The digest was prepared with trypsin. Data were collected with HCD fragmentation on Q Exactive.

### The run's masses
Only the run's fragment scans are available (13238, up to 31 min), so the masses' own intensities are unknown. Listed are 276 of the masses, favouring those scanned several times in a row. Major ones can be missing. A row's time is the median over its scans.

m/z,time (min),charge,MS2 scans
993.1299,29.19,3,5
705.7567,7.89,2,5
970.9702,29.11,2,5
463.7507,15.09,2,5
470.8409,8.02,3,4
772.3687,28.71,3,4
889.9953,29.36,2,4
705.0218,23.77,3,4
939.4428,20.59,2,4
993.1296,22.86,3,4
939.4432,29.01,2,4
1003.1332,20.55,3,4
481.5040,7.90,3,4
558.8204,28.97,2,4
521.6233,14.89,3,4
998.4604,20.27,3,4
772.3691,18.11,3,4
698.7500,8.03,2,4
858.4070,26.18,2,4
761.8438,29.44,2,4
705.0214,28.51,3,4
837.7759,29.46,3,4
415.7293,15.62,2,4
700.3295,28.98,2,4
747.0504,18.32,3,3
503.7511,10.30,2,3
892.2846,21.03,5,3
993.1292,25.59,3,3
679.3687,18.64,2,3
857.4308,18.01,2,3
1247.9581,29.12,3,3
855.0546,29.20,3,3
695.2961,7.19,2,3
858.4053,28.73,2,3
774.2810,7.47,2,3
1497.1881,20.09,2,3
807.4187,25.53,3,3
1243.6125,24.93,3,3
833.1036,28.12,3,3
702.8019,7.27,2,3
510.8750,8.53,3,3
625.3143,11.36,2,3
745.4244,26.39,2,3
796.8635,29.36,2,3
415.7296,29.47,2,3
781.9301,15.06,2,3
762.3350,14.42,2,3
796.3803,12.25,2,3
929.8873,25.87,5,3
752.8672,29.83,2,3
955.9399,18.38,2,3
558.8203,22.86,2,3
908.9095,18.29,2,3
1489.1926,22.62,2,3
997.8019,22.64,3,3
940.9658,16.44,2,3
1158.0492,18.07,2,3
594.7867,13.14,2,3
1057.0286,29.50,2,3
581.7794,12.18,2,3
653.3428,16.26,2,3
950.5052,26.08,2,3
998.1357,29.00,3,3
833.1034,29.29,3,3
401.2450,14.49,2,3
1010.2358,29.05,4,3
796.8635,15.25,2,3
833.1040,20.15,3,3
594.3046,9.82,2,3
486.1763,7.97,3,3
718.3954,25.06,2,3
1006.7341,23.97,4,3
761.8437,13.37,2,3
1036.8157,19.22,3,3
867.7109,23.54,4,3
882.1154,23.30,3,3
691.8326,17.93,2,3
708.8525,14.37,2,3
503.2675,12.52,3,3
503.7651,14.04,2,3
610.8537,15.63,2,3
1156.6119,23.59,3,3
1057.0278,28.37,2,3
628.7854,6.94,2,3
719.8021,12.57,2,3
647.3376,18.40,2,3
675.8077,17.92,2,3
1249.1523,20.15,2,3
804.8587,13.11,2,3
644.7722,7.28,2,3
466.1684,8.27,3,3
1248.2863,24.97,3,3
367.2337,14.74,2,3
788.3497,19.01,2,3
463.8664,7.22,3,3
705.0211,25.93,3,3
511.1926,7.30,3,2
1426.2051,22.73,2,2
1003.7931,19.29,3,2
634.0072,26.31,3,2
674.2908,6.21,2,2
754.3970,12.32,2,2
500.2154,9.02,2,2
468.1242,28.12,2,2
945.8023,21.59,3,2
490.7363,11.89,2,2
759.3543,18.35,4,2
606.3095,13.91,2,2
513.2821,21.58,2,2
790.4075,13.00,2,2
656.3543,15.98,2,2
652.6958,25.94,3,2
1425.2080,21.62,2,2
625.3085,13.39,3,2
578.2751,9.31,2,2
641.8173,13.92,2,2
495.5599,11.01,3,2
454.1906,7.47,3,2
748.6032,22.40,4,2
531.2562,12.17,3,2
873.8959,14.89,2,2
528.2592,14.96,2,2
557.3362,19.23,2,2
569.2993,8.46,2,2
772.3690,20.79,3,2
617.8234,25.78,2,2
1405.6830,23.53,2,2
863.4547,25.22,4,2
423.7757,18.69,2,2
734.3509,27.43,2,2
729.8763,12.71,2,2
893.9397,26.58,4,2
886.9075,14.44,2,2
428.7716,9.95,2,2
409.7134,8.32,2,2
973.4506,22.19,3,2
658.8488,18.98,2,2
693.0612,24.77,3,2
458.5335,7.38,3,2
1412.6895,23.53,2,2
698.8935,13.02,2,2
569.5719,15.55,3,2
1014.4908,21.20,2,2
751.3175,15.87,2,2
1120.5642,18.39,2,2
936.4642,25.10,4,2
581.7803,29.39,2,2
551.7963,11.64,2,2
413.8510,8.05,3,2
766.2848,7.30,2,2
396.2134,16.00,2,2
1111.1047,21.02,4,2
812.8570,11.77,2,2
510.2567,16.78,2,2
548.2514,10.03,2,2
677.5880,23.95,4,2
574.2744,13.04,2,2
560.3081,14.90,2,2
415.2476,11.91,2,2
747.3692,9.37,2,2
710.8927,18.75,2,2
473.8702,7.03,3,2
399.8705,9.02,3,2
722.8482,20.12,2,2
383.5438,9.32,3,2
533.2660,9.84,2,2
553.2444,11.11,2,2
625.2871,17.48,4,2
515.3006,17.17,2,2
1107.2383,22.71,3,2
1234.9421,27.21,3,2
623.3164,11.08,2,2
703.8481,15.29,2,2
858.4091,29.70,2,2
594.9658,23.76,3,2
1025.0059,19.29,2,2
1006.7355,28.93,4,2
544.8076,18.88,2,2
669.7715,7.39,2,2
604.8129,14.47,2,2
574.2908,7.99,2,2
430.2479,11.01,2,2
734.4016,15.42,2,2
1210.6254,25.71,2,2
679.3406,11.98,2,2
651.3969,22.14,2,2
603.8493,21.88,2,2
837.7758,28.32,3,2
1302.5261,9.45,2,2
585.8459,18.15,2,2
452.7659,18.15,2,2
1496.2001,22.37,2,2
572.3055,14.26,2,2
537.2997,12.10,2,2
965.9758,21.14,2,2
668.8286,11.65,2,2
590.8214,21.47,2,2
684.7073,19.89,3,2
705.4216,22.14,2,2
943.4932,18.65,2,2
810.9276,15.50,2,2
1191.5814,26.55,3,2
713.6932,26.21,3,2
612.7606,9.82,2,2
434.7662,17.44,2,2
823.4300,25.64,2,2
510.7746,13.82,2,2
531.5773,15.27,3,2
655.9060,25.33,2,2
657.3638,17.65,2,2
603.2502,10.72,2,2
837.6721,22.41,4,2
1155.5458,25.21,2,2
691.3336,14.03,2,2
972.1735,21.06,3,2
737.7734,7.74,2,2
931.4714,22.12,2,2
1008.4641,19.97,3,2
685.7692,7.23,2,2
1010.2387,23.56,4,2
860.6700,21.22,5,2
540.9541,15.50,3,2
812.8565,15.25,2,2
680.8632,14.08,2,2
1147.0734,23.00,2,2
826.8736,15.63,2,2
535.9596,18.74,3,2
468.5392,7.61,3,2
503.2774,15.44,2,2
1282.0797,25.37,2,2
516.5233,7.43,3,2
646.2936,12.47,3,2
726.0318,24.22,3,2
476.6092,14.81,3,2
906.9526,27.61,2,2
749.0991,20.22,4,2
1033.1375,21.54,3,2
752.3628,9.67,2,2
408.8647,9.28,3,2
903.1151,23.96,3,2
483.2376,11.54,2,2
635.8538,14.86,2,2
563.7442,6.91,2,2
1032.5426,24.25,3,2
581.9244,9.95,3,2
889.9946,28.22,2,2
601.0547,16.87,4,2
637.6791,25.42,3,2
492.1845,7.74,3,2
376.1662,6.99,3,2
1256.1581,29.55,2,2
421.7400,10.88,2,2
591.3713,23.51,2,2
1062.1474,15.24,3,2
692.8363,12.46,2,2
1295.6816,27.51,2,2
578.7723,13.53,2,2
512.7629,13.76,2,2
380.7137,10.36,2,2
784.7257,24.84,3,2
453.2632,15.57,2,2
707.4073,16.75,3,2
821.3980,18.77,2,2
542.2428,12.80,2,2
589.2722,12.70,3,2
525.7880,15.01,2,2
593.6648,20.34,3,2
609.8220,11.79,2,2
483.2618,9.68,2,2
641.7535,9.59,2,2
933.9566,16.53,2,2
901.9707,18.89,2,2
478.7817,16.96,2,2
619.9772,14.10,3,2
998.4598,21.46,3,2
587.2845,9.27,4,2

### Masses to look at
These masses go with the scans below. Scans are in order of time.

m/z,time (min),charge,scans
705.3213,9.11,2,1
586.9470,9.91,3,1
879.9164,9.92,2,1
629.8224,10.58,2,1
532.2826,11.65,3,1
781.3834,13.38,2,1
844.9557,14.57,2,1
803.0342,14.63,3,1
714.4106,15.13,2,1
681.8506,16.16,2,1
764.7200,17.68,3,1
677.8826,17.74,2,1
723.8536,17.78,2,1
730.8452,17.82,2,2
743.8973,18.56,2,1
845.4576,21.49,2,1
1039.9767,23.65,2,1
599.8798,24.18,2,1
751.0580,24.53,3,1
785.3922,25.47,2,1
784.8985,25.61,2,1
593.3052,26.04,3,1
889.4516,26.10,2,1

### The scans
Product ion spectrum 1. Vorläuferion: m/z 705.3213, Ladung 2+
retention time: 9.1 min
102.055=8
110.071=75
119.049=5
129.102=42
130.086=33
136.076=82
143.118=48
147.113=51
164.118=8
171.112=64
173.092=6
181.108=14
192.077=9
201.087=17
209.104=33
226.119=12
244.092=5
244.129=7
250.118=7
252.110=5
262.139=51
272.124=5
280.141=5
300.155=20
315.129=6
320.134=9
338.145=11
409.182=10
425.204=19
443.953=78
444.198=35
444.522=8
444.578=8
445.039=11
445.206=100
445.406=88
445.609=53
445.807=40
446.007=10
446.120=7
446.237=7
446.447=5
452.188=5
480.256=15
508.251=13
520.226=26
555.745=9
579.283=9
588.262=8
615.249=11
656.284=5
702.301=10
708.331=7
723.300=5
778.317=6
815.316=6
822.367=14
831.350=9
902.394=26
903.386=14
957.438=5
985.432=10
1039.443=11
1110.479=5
Marked peaks:
147.113 y1 +K
262.139 y2 +D
425.204 y3 +Y
588.262 y4 +Y
702.301 y5 +N
831.350 y6 +E
902.394 y7 +A
1039.443 y8 +H
520.226 y8(2+)
1110.479 y9 +A
555.745 y9(2+)
171.112 b2 +VA
300.155 b3 +E
508.251 b5 +AH
579.283 b6 +A
708.331 b7 +E
822.367 b8 +N
985.432 b9 +Y
129.102 y1-H2O
130.086 y1-NH3
244.129 y2-H2O
143.118 a2
480.256 a5
957.438 a9
173.092 internal AE-CO
181.108 internal AH-CO
201.087 internal AE
209.104 internal AH
244.092 internal EN
272.124 internal AEA
280.141 internal AHA
315.129 internal AEN
320.134 internal EAH-H2O
338.145 internal EAH
409.182 internal AEAH
452.188 internal HAEN
102.055 imm E
110.071 imm H
136.076 imm Y
Leading candidate: VAEAHAENYYDK
Match probability: 0.99

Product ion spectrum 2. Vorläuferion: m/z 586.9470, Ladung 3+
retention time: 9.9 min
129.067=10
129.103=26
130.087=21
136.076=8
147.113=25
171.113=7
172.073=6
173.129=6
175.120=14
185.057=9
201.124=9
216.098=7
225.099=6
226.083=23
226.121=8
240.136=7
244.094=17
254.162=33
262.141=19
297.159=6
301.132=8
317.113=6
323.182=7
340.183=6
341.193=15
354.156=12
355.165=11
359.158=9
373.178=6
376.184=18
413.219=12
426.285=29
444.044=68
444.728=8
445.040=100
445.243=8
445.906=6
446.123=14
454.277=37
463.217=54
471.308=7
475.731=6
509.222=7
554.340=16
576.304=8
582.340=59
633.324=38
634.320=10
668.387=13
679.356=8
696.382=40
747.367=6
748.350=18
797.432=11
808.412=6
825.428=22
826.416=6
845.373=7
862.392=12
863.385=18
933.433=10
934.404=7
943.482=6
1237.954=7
Marked peaks:
147.113 y1 +K
262.141 y2 +D
376.184 y3 +N
463.217 y4 +S
576.304 y5 +L
633.324 y6 +G
748.350 y7 +N[+0.9840]
863.385 y8 +D
934.404 y9 +A
254.162 b2 +RP
341.193 b3 +S
454.277 b4 +I
582.340 b5 +Q
696.382 b6 +N
825.428 b7 +E
413.219 b7(2+)
129.103 y1-H2O
130.087 y1-NH3
359.158 y3-NH3
845.373 y8-H2O
323.182 b3-H2O
679.356 b6-NH3
340.183 b6-NH3(2+)
426.285 a4
554.340 a5
668.387 a6
797.432 a7
171.113 internal GL
173.129 internal SI-CO
201.124 internal SI
216.098 internal NE-CO
226.083 internal NE-H2O
244.094 internal NE
317.113 internal SND
Leading candidate: RPSIQNEADN[+0.9840]GLSNDK
Match probability: 0.99

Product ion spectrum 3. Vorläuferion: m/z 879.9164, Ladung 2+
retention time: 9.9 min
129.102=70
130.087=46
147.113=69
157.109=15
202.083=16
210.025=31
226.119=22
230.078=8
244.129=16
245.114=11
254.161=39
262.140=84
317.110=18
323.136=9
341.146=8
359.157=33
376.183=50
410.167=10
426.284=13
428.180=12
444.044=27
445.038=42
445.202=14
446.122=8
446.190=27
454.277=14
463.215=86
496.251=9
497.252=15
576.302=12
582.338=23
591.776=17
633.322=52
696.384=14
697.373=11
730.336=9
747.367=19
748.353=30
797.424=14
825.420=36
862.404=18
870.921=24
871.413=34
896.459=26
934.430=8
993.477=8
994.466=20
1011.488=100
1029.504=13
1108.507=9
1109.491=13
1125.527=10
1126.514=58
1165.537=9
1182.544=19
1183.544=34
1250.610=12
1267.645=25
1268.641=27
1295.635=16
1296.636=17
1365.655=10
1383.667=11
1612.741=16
Same neutral mass as scan 2, in a different charge state and at about the same time. Recurring here: that scan's b7, y1, y2, y3, y4, y5, y6 and y7.
Marked peaks:
147.113 y1 +K
262.140 y2 +D
376.183 y3 +N
463.215 y4 +S
576.302 y5 +L
633.322 y6 +G
748.353 y7 +N[+0.9840]
254.161 b2 +RP
454.277 b4 +SI
582.338 b5 +Q
696.384 b6 +N
825.420 b7 +E
896.459 b8 +A
1011.488 b9 +D
1126.514 b10 +N[+0.9840]
1183.544 b11 +G
1296.636 b12 +L
1383.667 b13 +S
1612.741 b15 +ND
129.102 y1-H2O
130.087 y1-NH3
244.129 y2-H2O
245.114 y2-NH3
359.157 y3-NH3
445.202 y4-H2O
446.190 y4-NH3
730.336 y7-H2O
993.477 b9-H2O
994.466 b9-NH3
1108.507 b10-H2O
1109.491 b10-NH3
1165.537 b11-H2O
1365.655 b13-H2O
426.284 a4
797.424 a7
870.921 prec-H2O(2+)
871.413 prec-NH3(2+)
202.083 internal SN
230.078 internal ND
317.110 internal SND
Leading candidate: RPSIQNEADN[+0.9840]GLSNDK
Match probability: 0.99

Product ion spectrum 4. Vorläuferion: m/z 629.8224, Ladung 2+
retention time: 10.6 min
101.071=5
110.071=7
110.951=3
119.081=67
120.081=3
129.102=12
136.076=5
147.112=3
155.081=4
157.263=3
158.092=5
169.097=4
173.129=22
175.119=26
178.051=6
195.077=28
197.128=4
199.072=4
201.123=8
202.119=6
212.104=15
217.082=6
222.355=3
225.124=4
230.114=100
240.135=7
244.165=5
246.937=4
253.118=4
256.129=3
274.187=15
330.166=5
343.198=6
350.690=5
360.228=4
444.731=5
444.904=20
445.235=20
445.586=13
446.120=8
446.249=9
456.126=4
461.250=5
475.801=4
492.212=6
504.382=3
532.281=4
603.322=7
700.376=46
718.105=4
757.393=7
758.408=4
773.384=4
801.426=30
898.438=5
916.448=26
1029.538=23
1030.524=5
Marked peaks:
175.119 y1 +R
461.250 y4 +TAN
532.281 y5 +A
603.322 y6 +A
700.376 y7 +P
350.690 y7(2+)
801.426 y8 +T
916.448 y9 +D
1029.538 y10 +I
230.114 b2 +TQ
343.198 b3 +I
158.092 y1-NH3
898.438 y9-H2O
212.104 b2-H2O
202.119 a2
169.097 internal PA
199.072 internal DT-H2O
217.082 internal DT
240.135 internal PAA
330.166 internal IDT
101.071 imm Q
Leading candidate: TQIDTPAATANR
Match probability: 0.99

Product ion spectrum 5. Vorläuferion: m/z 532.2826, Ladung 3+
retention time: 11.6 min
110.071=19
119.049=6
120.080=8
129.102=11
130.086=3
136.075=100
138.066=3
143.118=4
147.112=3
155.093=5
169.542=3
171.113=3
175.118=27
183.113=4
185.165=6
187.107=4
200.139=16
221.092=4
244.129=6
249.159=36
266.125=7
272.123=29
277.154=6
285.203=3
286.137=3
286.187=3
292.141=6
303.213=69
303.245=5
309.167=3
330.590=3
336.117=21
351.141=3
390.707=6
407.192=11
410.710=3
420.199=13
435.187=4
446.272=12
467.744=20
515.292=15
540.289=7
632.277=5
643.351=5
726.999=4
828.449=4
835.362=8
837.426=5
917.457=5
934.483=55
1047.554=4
Marked peaks:
175.118 y1 +R
303.213 y2 +K
515.292 y4 +PD
643.351 y5 +Q
390.707 y6(2+) +H
837.426 y7 +G
934.483 y8 +P
467.744 y8(2+)
277.154 b2 +IY
285.203 y2-H2O
286.187 y2-NH3
410.710 y7-NH3(2+)
917.457 y8-NH3
249.159 a2
221.092 internal YG
244.129 internal DK
266.125 internal HQ
272.123 internal GDV
292.141 internal PGH
336.117 internal YGD
420.199 internal PGHQ
435.187 internal YGDV
632.277 internal PGHQPD
110.071 imm H
136.075 imm Y
Leading candidate: IYGDVIPGHQPDKR
Match probability: 0.99

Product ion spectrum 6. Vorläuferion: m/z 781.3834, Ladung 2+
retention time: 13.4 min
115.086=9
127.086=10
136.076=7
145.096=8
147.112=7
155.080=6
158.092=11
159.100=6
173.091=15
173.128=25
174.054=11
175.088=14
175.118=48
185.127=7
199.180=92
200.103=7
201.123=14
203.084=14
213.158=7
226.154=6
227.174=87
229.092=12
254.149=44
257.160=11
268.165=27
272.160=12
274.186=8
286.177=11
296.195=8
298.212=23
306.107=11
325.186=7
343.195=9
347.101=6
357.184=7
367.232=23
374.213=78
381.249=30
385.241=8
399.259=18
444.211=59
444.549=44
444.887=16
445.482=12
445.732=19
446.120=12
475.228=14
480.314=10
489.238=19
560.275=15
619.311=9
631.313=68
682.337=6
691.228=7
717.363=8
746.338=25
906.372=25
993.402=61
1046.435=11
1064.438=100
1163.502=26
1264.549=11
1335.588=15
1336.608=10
Marked peaks:
175.118 y1 +R
374.213 y3 +AQ
489.238 y4 +D
560.275 y5 +A
631.313 y6 +A
746.338 y7 +D
906.372 y8 +C[+57.0215]
993.402 y9 +S
1064.438 y10 +A
213.158 b2 +VL
385.241 b4 +AT
158.092 y1-NH3
357.184 y3-NH3
1046.435 y10-H2O
367.232 b4-H2O
480.314 b5-H2O
254.149 internal IAS-H2O
268.165 internal LAT-H2O
272.160 internal IAS
286.177 internal LAT
347.101 internal C[+57.0215]DA
399.259 internal LATI
Leading candidate: VLATIASC[+57.0215]DAADAQR
Match probability: 0.99

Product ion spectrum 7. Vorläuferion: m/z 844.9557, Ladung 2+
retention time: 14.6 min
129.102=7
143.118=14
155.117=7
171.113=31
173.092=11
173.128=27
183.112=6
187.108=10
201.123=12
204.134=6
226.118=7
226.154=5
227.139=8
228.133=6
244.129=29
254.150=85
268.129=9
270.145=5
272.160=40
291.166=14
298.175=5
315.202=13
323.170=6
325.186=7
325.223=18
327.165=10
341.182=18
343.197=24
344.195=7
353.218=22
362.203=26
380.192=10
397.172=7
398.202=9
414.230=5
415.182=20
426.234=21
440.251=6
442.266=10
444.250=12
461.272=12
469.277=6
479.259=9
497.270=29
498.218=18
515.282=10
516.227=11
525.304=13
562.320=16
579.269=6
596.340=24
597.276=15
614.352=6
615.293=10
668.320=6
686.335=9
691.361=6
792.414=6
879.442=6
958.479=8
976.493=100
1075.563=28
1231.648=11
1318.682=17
Marked peaks:
204.134 y2 +GK
291.166 y3 +S
362.203 y4 +A
461.272 y5 +V
562.320 y6 +T
691.361 y7 +E
792.414 y8 +T
879.442 y9 +S
976.493 y10 +P
1075.563 y11 +V
1231.648 y13 +GV
1318.682 y14 +S
171.113 b2 +VA
272.160 b3 +T
515.282 b6 +VSG
614.352 b7 +V
129.102 y1-H2O
187.108 y2-NH3
344.195 y4-H2O
958.479 y10-H2O
254.150 b3-H2O
353.218 b4-H2O
440.251 b5-H2O
497.270 b6-H2O
596.340 b7-H2O
143.118 a2
173.092 internal AT
173.128 internal TV-CO
183.112 internal TV-H2O
201.123 internal TV
226.118 internal VSG-H2O
244.129 internal VSG
343.197 internal VSGV
415.182 internal PSTE
516.227 internal PSTET
Leading candidate: VATVSGVVPSTETVASGK
Match probability: 0.99

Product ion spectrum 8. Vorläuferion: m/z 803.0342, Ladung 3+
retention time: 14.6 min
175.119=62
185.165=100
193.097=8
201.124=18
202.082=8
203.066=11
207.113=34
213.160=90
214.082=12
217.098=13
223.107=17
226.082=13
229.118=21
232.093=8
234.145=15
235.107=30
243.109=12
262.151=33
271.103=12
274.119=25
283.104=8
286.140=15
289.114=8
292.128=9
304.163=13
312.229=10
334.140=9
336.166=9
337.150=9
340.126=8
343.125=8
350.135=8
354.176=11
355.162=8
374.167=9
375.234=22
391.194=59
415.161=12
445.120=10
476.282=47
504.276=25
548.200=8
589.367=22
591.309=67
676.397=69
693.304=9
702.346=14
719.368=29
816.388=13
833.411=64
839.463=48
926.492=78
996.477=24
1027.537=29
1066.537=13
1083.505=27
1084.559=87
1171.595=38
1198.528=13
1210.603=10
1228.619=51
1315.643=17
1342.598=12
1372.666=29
Marked peaks:
175.119 y1 +R
304.163 y2 +E
391.194 y3 +S
504.276 y4 +L
591.309 y5 +S
719.368 y6 +Q
833.411 y7 +N
996.477 y8 +Y
1083.505 y9 +S
1198.528 y10 +D
1342.598 y12 +GS
213.160 b2 +VI
312.229 b3 +V
374.167 y3-NH3
702.346 y6-NH3
816.388 y7-NH3
185.165 a2
286.140 internal VEG
350.135 internal EGY
Leading candidate: VIVEGYTDSTGSDSYNQSLSER
Match probability: 0.99

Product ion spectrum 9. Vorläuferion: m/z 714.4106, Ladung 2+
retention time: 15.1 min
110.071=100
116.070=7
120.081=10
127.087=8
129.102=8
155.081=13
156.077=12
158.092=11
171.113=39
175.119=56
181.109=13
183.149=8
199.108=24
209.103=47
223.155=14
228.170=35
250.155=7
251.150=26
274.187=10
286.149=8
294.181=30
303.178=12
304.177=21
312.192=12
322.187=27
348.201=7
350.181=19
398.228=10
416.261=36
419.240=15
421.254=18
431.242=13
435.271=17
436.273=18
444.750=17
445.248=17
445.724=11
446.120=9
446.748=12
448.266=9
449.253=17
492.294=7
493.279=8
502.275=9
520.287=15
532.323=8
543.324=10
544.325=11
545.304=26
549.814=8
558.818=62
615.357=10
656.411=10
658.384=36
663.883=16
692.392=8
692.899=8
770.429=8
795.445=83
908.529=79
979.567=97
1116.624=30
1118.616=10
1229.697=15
Marked peaks:
175.119 y1 +R
303.178 y3 +GA
416.261 y4 +L
545.304 y5 +E
658.384 y6 +I
795.445 y7 +H
398.228 y7(2+)
908.529 y8 +L
979.567 y9 +A
1116.624 y10 +H
558.818 y10(2+)
615.357 y11(2+) +L
663.883 y12(2+) +P
199.108 b2 +TP
312.192 b3 +L
449.253 b4 +H
520.287 b5 +A
770.429 b7 +LH
158.092 y1-NH3
286.149 y3-NH3
549.814 y10-H2O(2+)
294.181 b3-H2O
431.242 b4-H2O
502.275 b5-H2O
171.113 a2
421.254 a4
492.294 a5
181.109 internal HA-CO
209.103 internal HA
223.155 internal LH-CO
251.150 internal LH
322.187 internal LHA
348.201 internal PLH
419.240 internal PLHA
435.271 internal LHAL
493.279 internal LHIE
532.323 internal PLHAL
110.071 imm H
Leading candidate: TPLHALHIELGAR
Match probability: 0.99

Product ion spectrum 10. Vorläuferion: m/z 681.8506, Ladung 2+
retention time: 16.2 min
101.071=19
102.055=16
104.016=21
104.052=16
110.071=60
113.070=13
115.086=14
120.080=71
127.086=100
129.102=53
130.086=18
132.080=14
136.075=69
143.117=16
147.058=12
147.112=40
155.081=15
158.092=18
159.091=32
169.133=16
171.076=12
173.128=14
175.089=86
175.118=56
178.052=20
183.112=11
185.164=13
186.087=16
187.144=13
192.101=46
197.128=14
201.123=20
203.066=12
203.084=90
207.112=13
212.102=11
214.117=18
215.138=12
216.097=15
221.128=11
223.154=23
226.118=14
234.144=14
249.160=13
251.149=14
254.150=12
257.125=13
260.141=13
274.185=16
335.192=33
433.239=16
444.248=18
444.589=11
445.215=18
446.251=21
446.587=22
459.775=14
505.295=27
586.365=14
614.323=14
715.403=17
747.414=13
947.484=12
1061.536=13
Marked peaks:
147.112 y1 +K
234.144 y2 +S
335.192 y3 +T
505.295 y5 +GI
747.414 y7 +EL
1061.536 y10 +NAE
203.084 b2 +AM
129.102 y1-H2O
130.086 y1-NH3
175.089 a2
102.055 imm E
104.052 imm M
Leading candidate: AMVNAEELGITSK
Match probability: 0.99

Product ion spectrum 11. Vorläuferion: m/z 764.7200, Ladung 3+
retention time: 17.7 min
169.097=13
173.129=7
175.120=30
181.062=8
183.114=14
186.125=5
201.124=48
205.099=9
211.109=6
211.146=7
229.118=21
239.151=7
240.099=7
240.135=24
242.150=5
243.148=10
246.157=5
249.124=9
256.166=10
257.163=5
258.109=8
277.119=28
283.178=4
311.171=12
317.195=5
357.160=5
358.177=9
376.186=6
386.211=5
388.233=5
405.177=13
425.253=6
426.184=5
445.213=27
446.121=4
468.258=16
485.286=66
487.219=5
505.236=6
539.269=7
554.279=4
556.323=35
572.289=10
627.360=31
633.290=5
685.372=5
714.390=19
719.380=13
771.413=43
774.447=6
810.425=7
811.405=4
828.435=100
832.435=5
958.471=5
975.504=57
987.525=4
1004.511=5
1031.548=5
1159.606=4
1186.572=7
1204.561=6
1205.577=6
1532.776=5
Marked peaks: no ion series assigned
Leading candidate: no confident match

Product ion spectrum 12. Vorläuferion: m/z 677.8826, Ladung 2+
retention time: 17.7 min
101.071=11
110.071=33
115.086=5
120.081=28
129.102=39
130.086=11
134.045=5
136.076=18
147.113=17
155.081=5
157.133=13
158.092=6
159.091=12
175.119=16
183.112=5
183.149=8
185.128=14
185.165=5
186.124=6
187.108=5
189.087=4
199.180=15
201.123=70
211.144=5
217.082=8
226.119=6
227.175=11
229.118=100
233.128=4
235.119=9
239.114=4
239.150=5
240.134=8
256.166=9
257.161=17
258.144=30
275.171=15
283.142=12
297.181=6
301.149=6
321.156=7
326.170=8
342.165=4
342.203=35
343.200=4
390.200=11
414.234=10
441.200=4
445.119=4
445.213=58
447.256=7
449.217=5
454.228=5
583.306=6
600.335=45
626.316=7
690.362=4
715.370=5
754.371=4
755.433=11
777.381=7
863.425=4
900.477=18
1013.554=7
Marked peaks:
147.113 y1 +K
275.171 y2 +Q
390.200 y3 +D
600.335 y5 +PL
715.370 y6 +D
900.477 y8 +GK
1013.554 y9 +L
229.118 b2 +DL
342.203 b3 +L
755.433 b7
129.102 y1-H2O
130.086 y1-NH3
257.161 y2-H2O
258.144 y2-NH3
583.306 y5-NH3
201.123 a2
183.149 internal PL-CO
186.124 internal GK
199.180 internal LL-CO
211.144 internal PL
227.175 internal LL
301.149 internal GKD
326.170 internal DPL
414.234 internal LGKD
441.200 internal DPLD
454.228 internal PLDQ
101.071 imm Q
Leading candidate: DLLLGKDPLDQK
Match probability: 0.70
Close rivals: DLLLGKDPIDQK - 0.30
Leucine and isoleucine cannot be told apart here.

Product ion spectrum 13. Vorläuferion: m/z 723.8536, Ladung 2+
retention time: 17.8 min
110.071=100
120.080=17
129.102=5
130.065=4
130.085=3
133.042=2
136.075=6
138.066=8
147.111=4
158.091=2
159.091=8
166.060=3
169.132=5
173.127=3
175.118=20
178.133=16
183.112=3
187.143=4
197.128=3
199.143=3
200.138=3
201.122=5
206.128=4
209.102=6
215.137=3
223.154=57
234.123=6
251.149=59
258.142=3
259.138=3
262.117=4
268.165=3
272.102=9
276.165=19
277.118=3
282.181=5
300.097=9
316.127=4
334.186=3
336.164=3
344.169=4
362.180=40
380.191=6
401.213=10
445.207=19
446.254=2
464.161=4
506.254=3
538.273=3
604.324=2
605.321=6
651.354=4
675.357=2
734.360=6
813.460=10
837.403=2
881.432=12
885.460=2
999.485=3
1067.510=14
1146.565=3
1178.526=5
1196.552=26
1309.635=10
Marked peaks:
175.118 y1 +R
276.165 y2 +T
506.254 y4 +TE
605.321 y5 +V
734.360 y6 +E
881.432 y7 +F
1067.510 y8 +W
1196.552 y9 +E
1309.635 y10 +L
251.149 b2 +HL
380.191 b3 +E
158.091 y1-NH3
259.138 y2-NH3
362.180 b3-H2O
223.154 a2
173.127 internal VT-CO
183.112 internal VT-H2O
201.122 internal VT
277.118 internal FE
316.127 internal EW
110.071 imm H
120.080 imm F
159.091 imm W
Leading candidate: HLEWFEVTETR
Match probability: 0.99

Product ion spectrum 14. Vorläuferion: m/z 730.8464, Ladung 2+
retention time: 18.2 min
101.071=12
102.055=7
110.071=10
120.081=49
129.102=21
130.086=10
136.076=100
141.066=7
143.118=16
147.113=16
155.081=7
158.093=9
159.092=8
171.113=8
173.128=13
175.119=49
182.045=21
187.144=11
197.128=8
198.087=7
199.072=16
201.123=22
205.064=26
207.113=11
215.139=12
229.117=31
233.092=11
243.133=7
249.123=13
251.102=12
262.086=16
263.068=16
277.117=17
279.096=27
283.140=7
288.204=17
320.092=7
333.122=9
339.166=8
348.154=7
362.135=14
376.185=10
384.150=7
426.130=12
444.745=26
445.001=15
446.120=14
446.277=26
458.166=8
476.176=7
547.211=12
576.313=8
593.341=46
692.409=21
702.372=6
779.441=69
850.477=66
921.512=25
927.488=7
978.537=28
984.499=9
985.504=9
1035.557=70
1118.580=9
Marked peaks:
175.119 y1 +R
288.204 y2 +L
446.277 y4 +GT
593.341 y5 +F
692.409 y6 +V
779.441 y7 +S
850.477 y8 +A
921.512 y9 +A
978.537 y10 +G
1035.557 y11 +G
279.096 b2 +YD
426.130 b3 +M[+15.9949]
158.093 y1-NH3
576.313 y5-NH3
362.135 b3-CH4SO
476.176 b5-CH4SO
547.211 b6-CH4SO
251.102 a2
187.144 internal TL-CO
197.128 internal TL-H2O
205.064 internal M[+15.9949]G
215.139 internal TL
262.086 internal M[+15.9949]GG
263.068 internal DM[+15.9949]
320.092 internal DM[+15.9949]G
333.122 internal M[+15.9949]GGA
120.081 imm F
136.076 imm Y
Leading candidate: YDM[+15.9949]GGAASVFGTLR
Match probability: 0.99

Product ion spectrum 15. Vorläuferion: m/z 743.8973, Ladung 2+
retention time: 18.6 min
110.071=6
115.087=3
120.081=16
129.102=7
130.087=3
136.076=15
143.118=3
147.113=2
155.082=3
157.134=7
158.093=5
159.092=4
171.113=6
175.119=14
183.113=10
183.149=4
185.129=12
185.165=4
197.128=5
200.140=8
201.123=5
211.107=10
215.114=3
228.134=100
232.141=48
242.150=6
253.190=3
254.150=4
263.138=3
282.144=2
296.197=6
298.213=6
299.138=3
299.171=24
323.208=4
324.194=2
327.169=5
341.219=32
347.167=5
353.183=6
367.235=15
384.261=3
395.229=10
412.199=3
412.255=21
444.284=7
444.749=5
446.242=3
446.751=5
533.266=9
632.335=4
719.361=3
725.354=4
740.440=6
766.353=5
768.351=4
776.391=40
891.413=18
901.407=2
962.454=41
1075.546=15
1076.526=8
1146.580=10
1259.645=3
Marked peaks:
175.119 y1 +R
232.141 y2 +G
347.167 y3 +D
446.242 y4 +V
533.266 y5 +S
632.335 y6 +V
719.361 y7 +S
776.391 y8 +G
891.413 y9 +D
962.454 y10 +A
1075.546 y11 +I
1146.580 y12 +A
1259.645 y13 +L
228.134 b2 +LN
341.219 b3 +L
412.255 b4 +A
158.093 y1-NH3
215.114 y2-NH3
211.107 b2-NH3
323.208 b3-H2O
324.194 b3-NH3
395.229 b4-NH3
200.140 a2
384.261 a4
157.134 internal LA-CO
185.129 internal LA
298.213 internal LAI
299.171 internal NLA
Leading candidate: LNLAIADGSVSVDGR
Match probability: 0.99

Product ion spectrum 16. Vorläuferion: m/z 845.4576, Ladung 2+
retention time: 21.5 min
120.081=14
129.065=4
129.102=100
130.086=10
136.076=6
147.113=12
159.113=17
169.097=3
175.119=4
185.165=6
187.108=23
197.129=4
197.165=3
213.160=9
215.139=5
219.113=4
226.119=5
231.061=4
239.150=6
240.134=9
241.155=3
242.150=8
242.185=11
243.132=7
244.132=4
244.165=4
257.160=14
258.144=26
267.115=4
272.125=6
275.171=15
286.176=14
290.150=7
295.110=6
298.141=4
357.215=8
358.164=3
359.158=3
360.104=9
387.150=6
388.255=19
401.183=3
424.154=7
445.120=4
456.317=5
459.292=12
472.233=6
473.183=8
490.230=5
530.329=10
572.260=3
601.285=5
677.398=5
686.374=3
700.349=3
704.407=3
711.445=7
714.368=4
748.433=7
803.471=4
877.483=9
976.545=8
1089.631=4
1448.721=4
Marked peaks:
147.113 y1 +K
275.171 y2 +Q
388.255 y3 +L
459.292 y4 +A
530.329 y5 +A
677.398 y6 +F
748.433 y7 +A
877.483 y8 +E
976.545 y9 +V
1089.631 y10 +L
1448.721 y13 +DDE
242.185 b2 +LK
357.215 b3 +D
601.285 b5 +DE
714.368 b6 +L
129.102 y1-H2O
130.086 y1-NH3
257.160 y2-H2O
258.144 y2-NH3
686.374 a6
290.150 internal AFA
358.164 internal DEL
359.158 internal KDD
360.104 internal DDE
120.081 imm F
Leading candidate: LKDDELVEAFAALQK
Match probability: 0.99

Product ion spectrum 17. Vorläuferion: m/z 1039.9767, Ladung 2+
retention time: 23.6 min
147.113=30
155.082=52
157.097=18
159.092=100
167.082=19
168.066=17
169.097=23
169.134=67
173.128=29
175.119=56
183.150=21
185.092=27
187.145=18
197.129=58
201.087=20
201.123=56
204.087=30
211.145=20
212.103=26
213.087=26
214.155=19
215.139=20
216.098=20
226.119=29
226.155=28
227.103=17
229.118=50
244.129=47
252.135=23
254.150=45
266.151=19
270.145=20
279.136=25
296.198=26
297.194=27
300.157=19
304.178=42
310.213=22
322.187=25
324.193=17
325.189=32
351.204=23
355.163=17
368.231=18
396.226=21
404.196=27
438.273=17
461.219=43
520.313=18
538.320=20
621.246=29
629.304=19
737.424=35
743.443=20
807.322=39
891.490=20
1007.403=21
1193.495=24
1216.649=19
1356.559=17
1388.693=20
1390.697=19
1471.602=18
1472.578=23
Marked peaks:
147.113 y1 +K
404.196 y3 +PC[+57.0215]
461.219 y4 +G
621.246 y5 +C[+57.0215]
807.322 y6 +W
1007.403 y8 +AE
1193.495 y9 +W
1356.559 y10 +Y
1471.602 y11 +D
396.226 b5
368.231 a5
226.119 internal AGP
254.150 internal GPV
310.213 internal PVL
325.189 internal AGPV
159.092 imm W
Leading candidate: AAGPVLVDYWAEWC[+57.0215]GPC[+57.0215]K
Match probability: 0.99

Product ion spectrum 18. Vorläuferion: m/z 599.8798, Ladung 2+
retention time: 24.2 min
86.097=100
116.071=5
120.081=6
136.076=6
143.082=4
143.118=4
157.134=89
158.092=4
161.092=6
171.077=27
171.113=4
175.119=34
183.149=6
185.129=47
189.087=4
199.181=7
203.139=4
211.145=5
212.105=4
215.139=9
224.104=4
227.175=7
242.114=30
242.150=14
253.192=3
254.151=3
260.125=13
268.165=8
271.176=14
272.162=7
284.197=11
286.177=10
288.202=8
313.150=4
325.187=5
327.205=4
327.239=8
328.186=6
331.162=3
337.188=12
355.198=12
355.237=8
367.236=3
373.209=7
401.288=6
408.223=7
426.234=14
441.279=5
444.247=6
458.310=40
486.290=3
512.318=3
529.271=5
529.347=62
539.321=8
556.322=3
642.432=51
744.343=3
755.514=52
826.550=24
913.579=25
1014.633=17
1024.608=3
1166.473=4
Marked peaks:
175.119 y1 +R
288.202 y2 +I
401.288 y3 +L
458.310 y4 +G
529.347 y5 +A
642.432 y6 +L
755.514 y7 +L
826.550 y8 +A
913.579 y9 +S
1014.633 y10 +T
185.129 b2 +AL
286.177 b3 +T
373.209 b4 +S
444.247 b5 +A
158.092 y1-NH3
271.176 y2-NH3
441.279 y4-NH3
512.318 y5-NH3
268.165 b3-H2O
355.198 b4-H2O
426.234 b5-H2O
539.321 b6-H2O
157.134 a2
143.118 internal GL-CO
161.092 internal TS-CO
171.077 internal TS-H2O
171.113 internal GL
189.087 internal TS
199.181 internal LL-CO
215.139 internal LT
227.175 internal LL
242.114 internal TSA-H2O
242.150 internal LAG
254.151 internal SAL-H2O
260.125 internal TSA
272.162 internal SAL
284.197 internal GLI
355.237 internal LLAG
86.097 imm L/I
Leading candidate: ALTSALLAGLIR
Match probability: 0.99

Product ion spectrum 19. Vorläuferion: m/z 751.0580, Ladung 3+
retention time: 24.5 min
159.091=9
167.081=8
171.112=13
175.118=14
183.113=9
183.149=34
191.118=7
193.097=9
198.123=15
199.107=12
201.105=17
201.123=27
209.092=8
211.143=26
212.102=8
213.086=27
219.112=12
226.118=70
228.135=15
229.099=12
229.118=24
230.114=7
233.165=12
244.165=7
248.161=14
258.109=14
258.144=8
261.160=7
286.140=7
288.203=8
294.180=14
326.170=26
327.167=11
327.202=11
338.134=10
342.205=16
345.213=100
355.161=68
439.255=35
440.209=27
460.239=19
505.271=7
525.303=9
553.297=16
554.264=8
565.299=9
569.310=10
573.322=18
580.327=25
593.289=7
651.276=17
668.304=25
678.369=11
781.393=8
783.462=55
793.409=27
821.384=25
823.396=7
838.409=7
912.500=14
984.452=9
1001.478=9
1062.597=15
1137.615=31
Marked peaks:
248.161 y2 +TK
345.213 y3 +P
460.239 y4 +D
573.322 y5 +L
783.462 y7 +PI
912.500 y8 +E
1137.615 y10 +PQ
569.310 y10(2+)
229.099 b2 +PM
554.264 b5 +PDL
668.304 b6 +N
781.393 b7 +I
838.409 b8 +G
1001.478 b9 +Y
327.202 y3-H2O
651.276 b6-NH3
821.384 b8-NH3
984.452 b9-NH3
201.105 a2
326.170 internal PDL
342.205 internal ILD
355.161 internal PQE
439.255 internal PILD
553.297 internal PDLNI
565.299 internal PQEPI
Leading candidate: PMPDLNIGYLPQEPILDPTK
Match probability: 0.99

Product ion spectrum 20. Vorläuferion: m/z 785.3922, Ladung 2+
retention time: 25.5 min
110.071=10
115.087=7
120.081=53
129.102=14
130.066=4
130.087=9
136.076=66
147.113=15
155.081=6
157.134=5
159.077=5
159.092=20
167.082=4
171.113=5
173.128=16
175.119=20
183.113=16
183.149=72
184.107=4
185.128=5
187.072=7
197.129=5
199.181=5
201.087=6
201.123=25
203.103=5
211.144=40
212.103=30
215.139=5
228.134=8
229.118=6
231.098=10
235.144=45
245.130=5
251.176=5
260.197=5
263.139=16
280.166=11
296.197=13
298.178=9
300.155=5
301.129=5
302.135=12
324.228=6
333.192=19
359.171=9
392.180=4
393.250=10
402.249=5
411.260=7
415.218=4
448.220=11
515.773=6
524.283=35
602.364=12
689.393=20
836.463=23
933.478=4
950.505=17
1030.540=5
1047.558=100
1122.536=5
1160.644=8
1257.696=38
Marked peaks:
147.113 y1 +K
333.192 y2 +W
448.220 y3 +N[+0.9840]
263.139 b2 +YV
392.180 b3 +E
129.102 y1-H2O
130.087 y1-NH3
245.130 b2-H2O
235.144 a2
300.155 internal VEA
120.081 imm F
136.076 imm Y
159.092 imm W
Leading candidate: YVEAFWNLVN[+0.9840]WK
Match probability: 0.35

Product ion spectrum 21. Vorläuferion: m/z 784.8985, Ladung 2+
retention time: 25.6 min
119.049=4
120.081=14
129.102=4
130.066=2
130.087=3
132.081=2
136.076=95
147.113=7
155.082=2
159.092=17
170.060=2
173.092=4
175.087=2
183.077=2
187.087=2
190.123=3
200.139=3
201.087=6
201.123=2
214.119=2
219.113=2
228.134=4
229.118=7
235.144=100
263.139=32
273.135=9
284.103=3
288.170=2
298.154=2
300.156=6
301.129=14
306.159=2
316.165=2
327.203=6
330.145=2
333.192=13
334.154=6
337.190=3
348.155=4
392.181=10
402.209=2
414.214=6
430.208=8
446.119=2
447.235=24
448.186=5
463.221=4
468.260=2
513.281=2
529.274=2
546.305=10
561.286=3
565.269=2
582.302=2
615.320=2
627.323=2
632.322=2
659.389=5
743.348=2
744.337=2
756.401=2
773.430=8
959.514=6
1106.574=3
Marked peaks:
147.113 y1 +K
333.192 y2 +W
447.235 y3 +N
546.305 y4 +V
659.389 y5 +L
773.430 y6 +N
959.514 y7 +W
1106.574 y8 +F
263.139 b2 +YV
392.181 b3 +E
463.221 b4 +A
129.102 y1-H2O
130.087 y1-NH3
316.165 y2-NH3
430.208 y3-NH3
529.274 y4-NH3
756.401 y6-NH3
235.144 a2
173.092 internal EA-CO
183.077 internal EA-H2O
200.139 internal NL-CO
201.087 internal EA
201.123 internal VE-CO
214.119 internal VN
219.113 internal AF
228.134 internal NL
229.118 internal VE
273.135 internal WN-CO
300.156 internal VEA
301.129 internal WN
306.159 internal FW-CO
327.203 internal NLV
330.145 internal EAF-H2O
334.154 internal FW
348.155 internal EAF
414.214 internal WNL
513.281 internal WNLV
561.286 internal FWNL
120.081 imm F
136.076 imm Y
159.092 imm W
Leading candidate: YVEAFWNLVNWK
Match probability: 0.99

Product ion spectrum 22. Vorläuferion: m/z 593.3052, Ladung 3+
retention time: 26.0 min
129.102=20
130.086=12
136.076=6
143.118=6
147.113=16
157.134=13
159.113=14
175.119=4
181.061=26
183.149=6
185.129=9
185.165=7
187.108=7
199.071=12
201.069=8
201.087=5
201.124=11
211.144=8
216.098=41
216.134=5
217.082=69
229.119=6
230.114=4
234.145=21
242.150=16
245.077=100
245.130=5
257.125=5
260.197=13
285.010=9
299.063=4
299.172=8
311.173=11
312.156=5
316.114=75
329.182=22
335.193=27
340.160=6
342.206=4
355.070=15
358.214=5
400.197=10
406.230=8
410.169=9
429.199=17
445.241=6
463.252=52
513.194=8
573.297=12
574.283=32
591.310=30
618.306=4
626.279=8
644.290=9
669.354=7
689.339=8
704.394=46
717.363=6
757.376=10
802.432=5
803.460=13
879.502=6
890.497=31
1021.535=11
Marked peaks:
147.113 y1 +K
234.145 y2 +S
335.193 y3 +T
406.230 y4 +A
463.252 y5 +G
591.310 y6 +Q
704.394 y7 +I
803.460 y8 +V
890.497 y9 +S
1021.535 y10 +M
245.077 b2 +N[+0.9840]E
316.114 b3 +A
429.199 b4 +I
644.290 b6 +SQ
757.376 b7 +L
129.102 y1-H2O
130.086 y1-NH3
216.134 y2-H2O
445.241 y5-H2O
573.297 y6-H2O
574.283 y6-NH3
626.279 b6-H2O
217.082 a2
157.134 internal AI-CO
159.113 internal SV-CO
185.129 internal AI
187.108 internal SV
201.087 internal EA
201.124 internal IS
216.098 internal SQ
230.114 internal GAT
242.150 internal QL
245.130 internal LM
257.125 internal QGA
299.172 internal IQG
311.173 internal ISQ-H2O
329.182 internal ISQ
Leading candidate: N[+0.9840]EAISQLMSVIQGATSK
Match probability: 0.98

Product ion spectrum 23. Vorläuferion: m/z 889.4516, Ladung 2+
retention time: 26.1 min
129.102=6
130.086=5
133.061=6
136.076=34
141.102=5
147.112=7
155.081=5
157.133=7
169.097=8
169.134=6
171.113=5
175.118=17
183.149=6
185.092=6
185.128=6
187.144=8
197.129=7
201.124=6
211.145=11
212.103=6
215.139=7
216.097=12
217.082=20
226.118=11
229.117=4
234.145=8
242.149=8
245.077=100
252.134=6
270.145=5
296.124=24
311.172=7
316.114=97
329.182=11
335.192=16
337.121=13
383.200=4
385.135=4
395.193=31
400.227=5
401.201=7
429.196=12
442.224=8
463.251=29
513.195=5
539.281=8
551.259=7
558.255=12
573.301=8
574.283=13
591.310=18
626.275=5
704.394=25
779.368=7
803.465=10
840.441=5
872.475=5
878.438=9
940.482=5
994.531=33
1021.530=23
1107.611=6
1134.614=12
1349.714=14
The same neutral mass as scan 22, at another charge and at about the same time. Shared peaks include that scan's y1, y2, y3, y5, y6, y7, y8 and y10.
Marked peaks:
147.112 y1 +K
234.145 y2 +S
335.192 y3 +T
463.251 y5 +GA
591.310 y6 +Q
704.394 y7 +I
803.465 y8 +V
1021.530 y10 +MS
1134.614 y11 +L
1349.714 y13 +SQ
245.077 b2 +N[+0.9840]E
316.114 b3 +A
429.196 b4 +I
129.102 y1-H2O
130.086 y1-NH3
573.301 y6-H2O
574.283 y6-NH3
872.475 y9-H2O
626.275 b6-H2O
217.082 a2
401.201 a4
157.133 internal AI-CO
185.128 internal AI
201.124 internal IS
216.097 internal SQ
242.149 internal QL
311.172 internal ISQ-H2O
329.182 internal ISQ
Leading candidate: N[+0.9840]EAISQLMSVIQGATSK
Match probability: 0.98

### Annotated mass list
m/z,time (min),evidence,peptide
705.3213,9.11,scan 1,VAEAHAENYYDK
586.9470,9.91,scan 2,RPSIQNEADN[+0.9840]GLSNDK
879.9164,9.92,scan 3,RPSIQNEADN[+0.9840]GLSNDK
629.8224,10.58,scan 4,TQIDTPAATANR
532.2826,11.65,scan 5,IYGDVIPGHQPDKR
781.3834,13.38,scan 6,VLATIASC[+57.0215]DAADAQR
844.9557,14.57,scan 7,VATVSGVVPSTETVASGK
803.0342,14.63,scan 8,VIVEGYTDSTGSDSYNQSLSER
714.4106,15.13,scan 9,TPLHALHIELGAR
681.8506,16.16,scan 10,AMVNAEELGITSK
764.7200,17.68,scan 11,unknown
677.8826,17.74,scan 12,DLLLGKDPLDQK (I or L uncertain)
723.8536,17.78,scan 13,HLEWFEVTETR
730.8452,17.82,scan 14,YDM[+15.9949]GGAASVFGTLR
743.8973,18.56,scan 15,LNLAIADGSVSVDGR
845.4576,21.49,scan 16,LKDDELVEAFAALQK
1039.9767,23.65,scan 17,AAGPVLVDYWAEWC[+57.0215]GPC[+57.0215]K
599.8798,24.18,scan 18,ALTSALLAGLIR
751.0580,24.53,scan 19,PMPDLNIGYLPQEPILDPTK
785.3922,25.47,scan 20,YVEAFWNLVN[+0.9840]WK (only a guess)
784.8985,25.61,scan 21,YVEAFWNLVNWK
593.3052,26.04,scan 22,N[+0.9840]EAISQLMSVIQGATSK
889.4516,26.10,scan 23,N[+0.9840]EAISQLMSVIQGATSK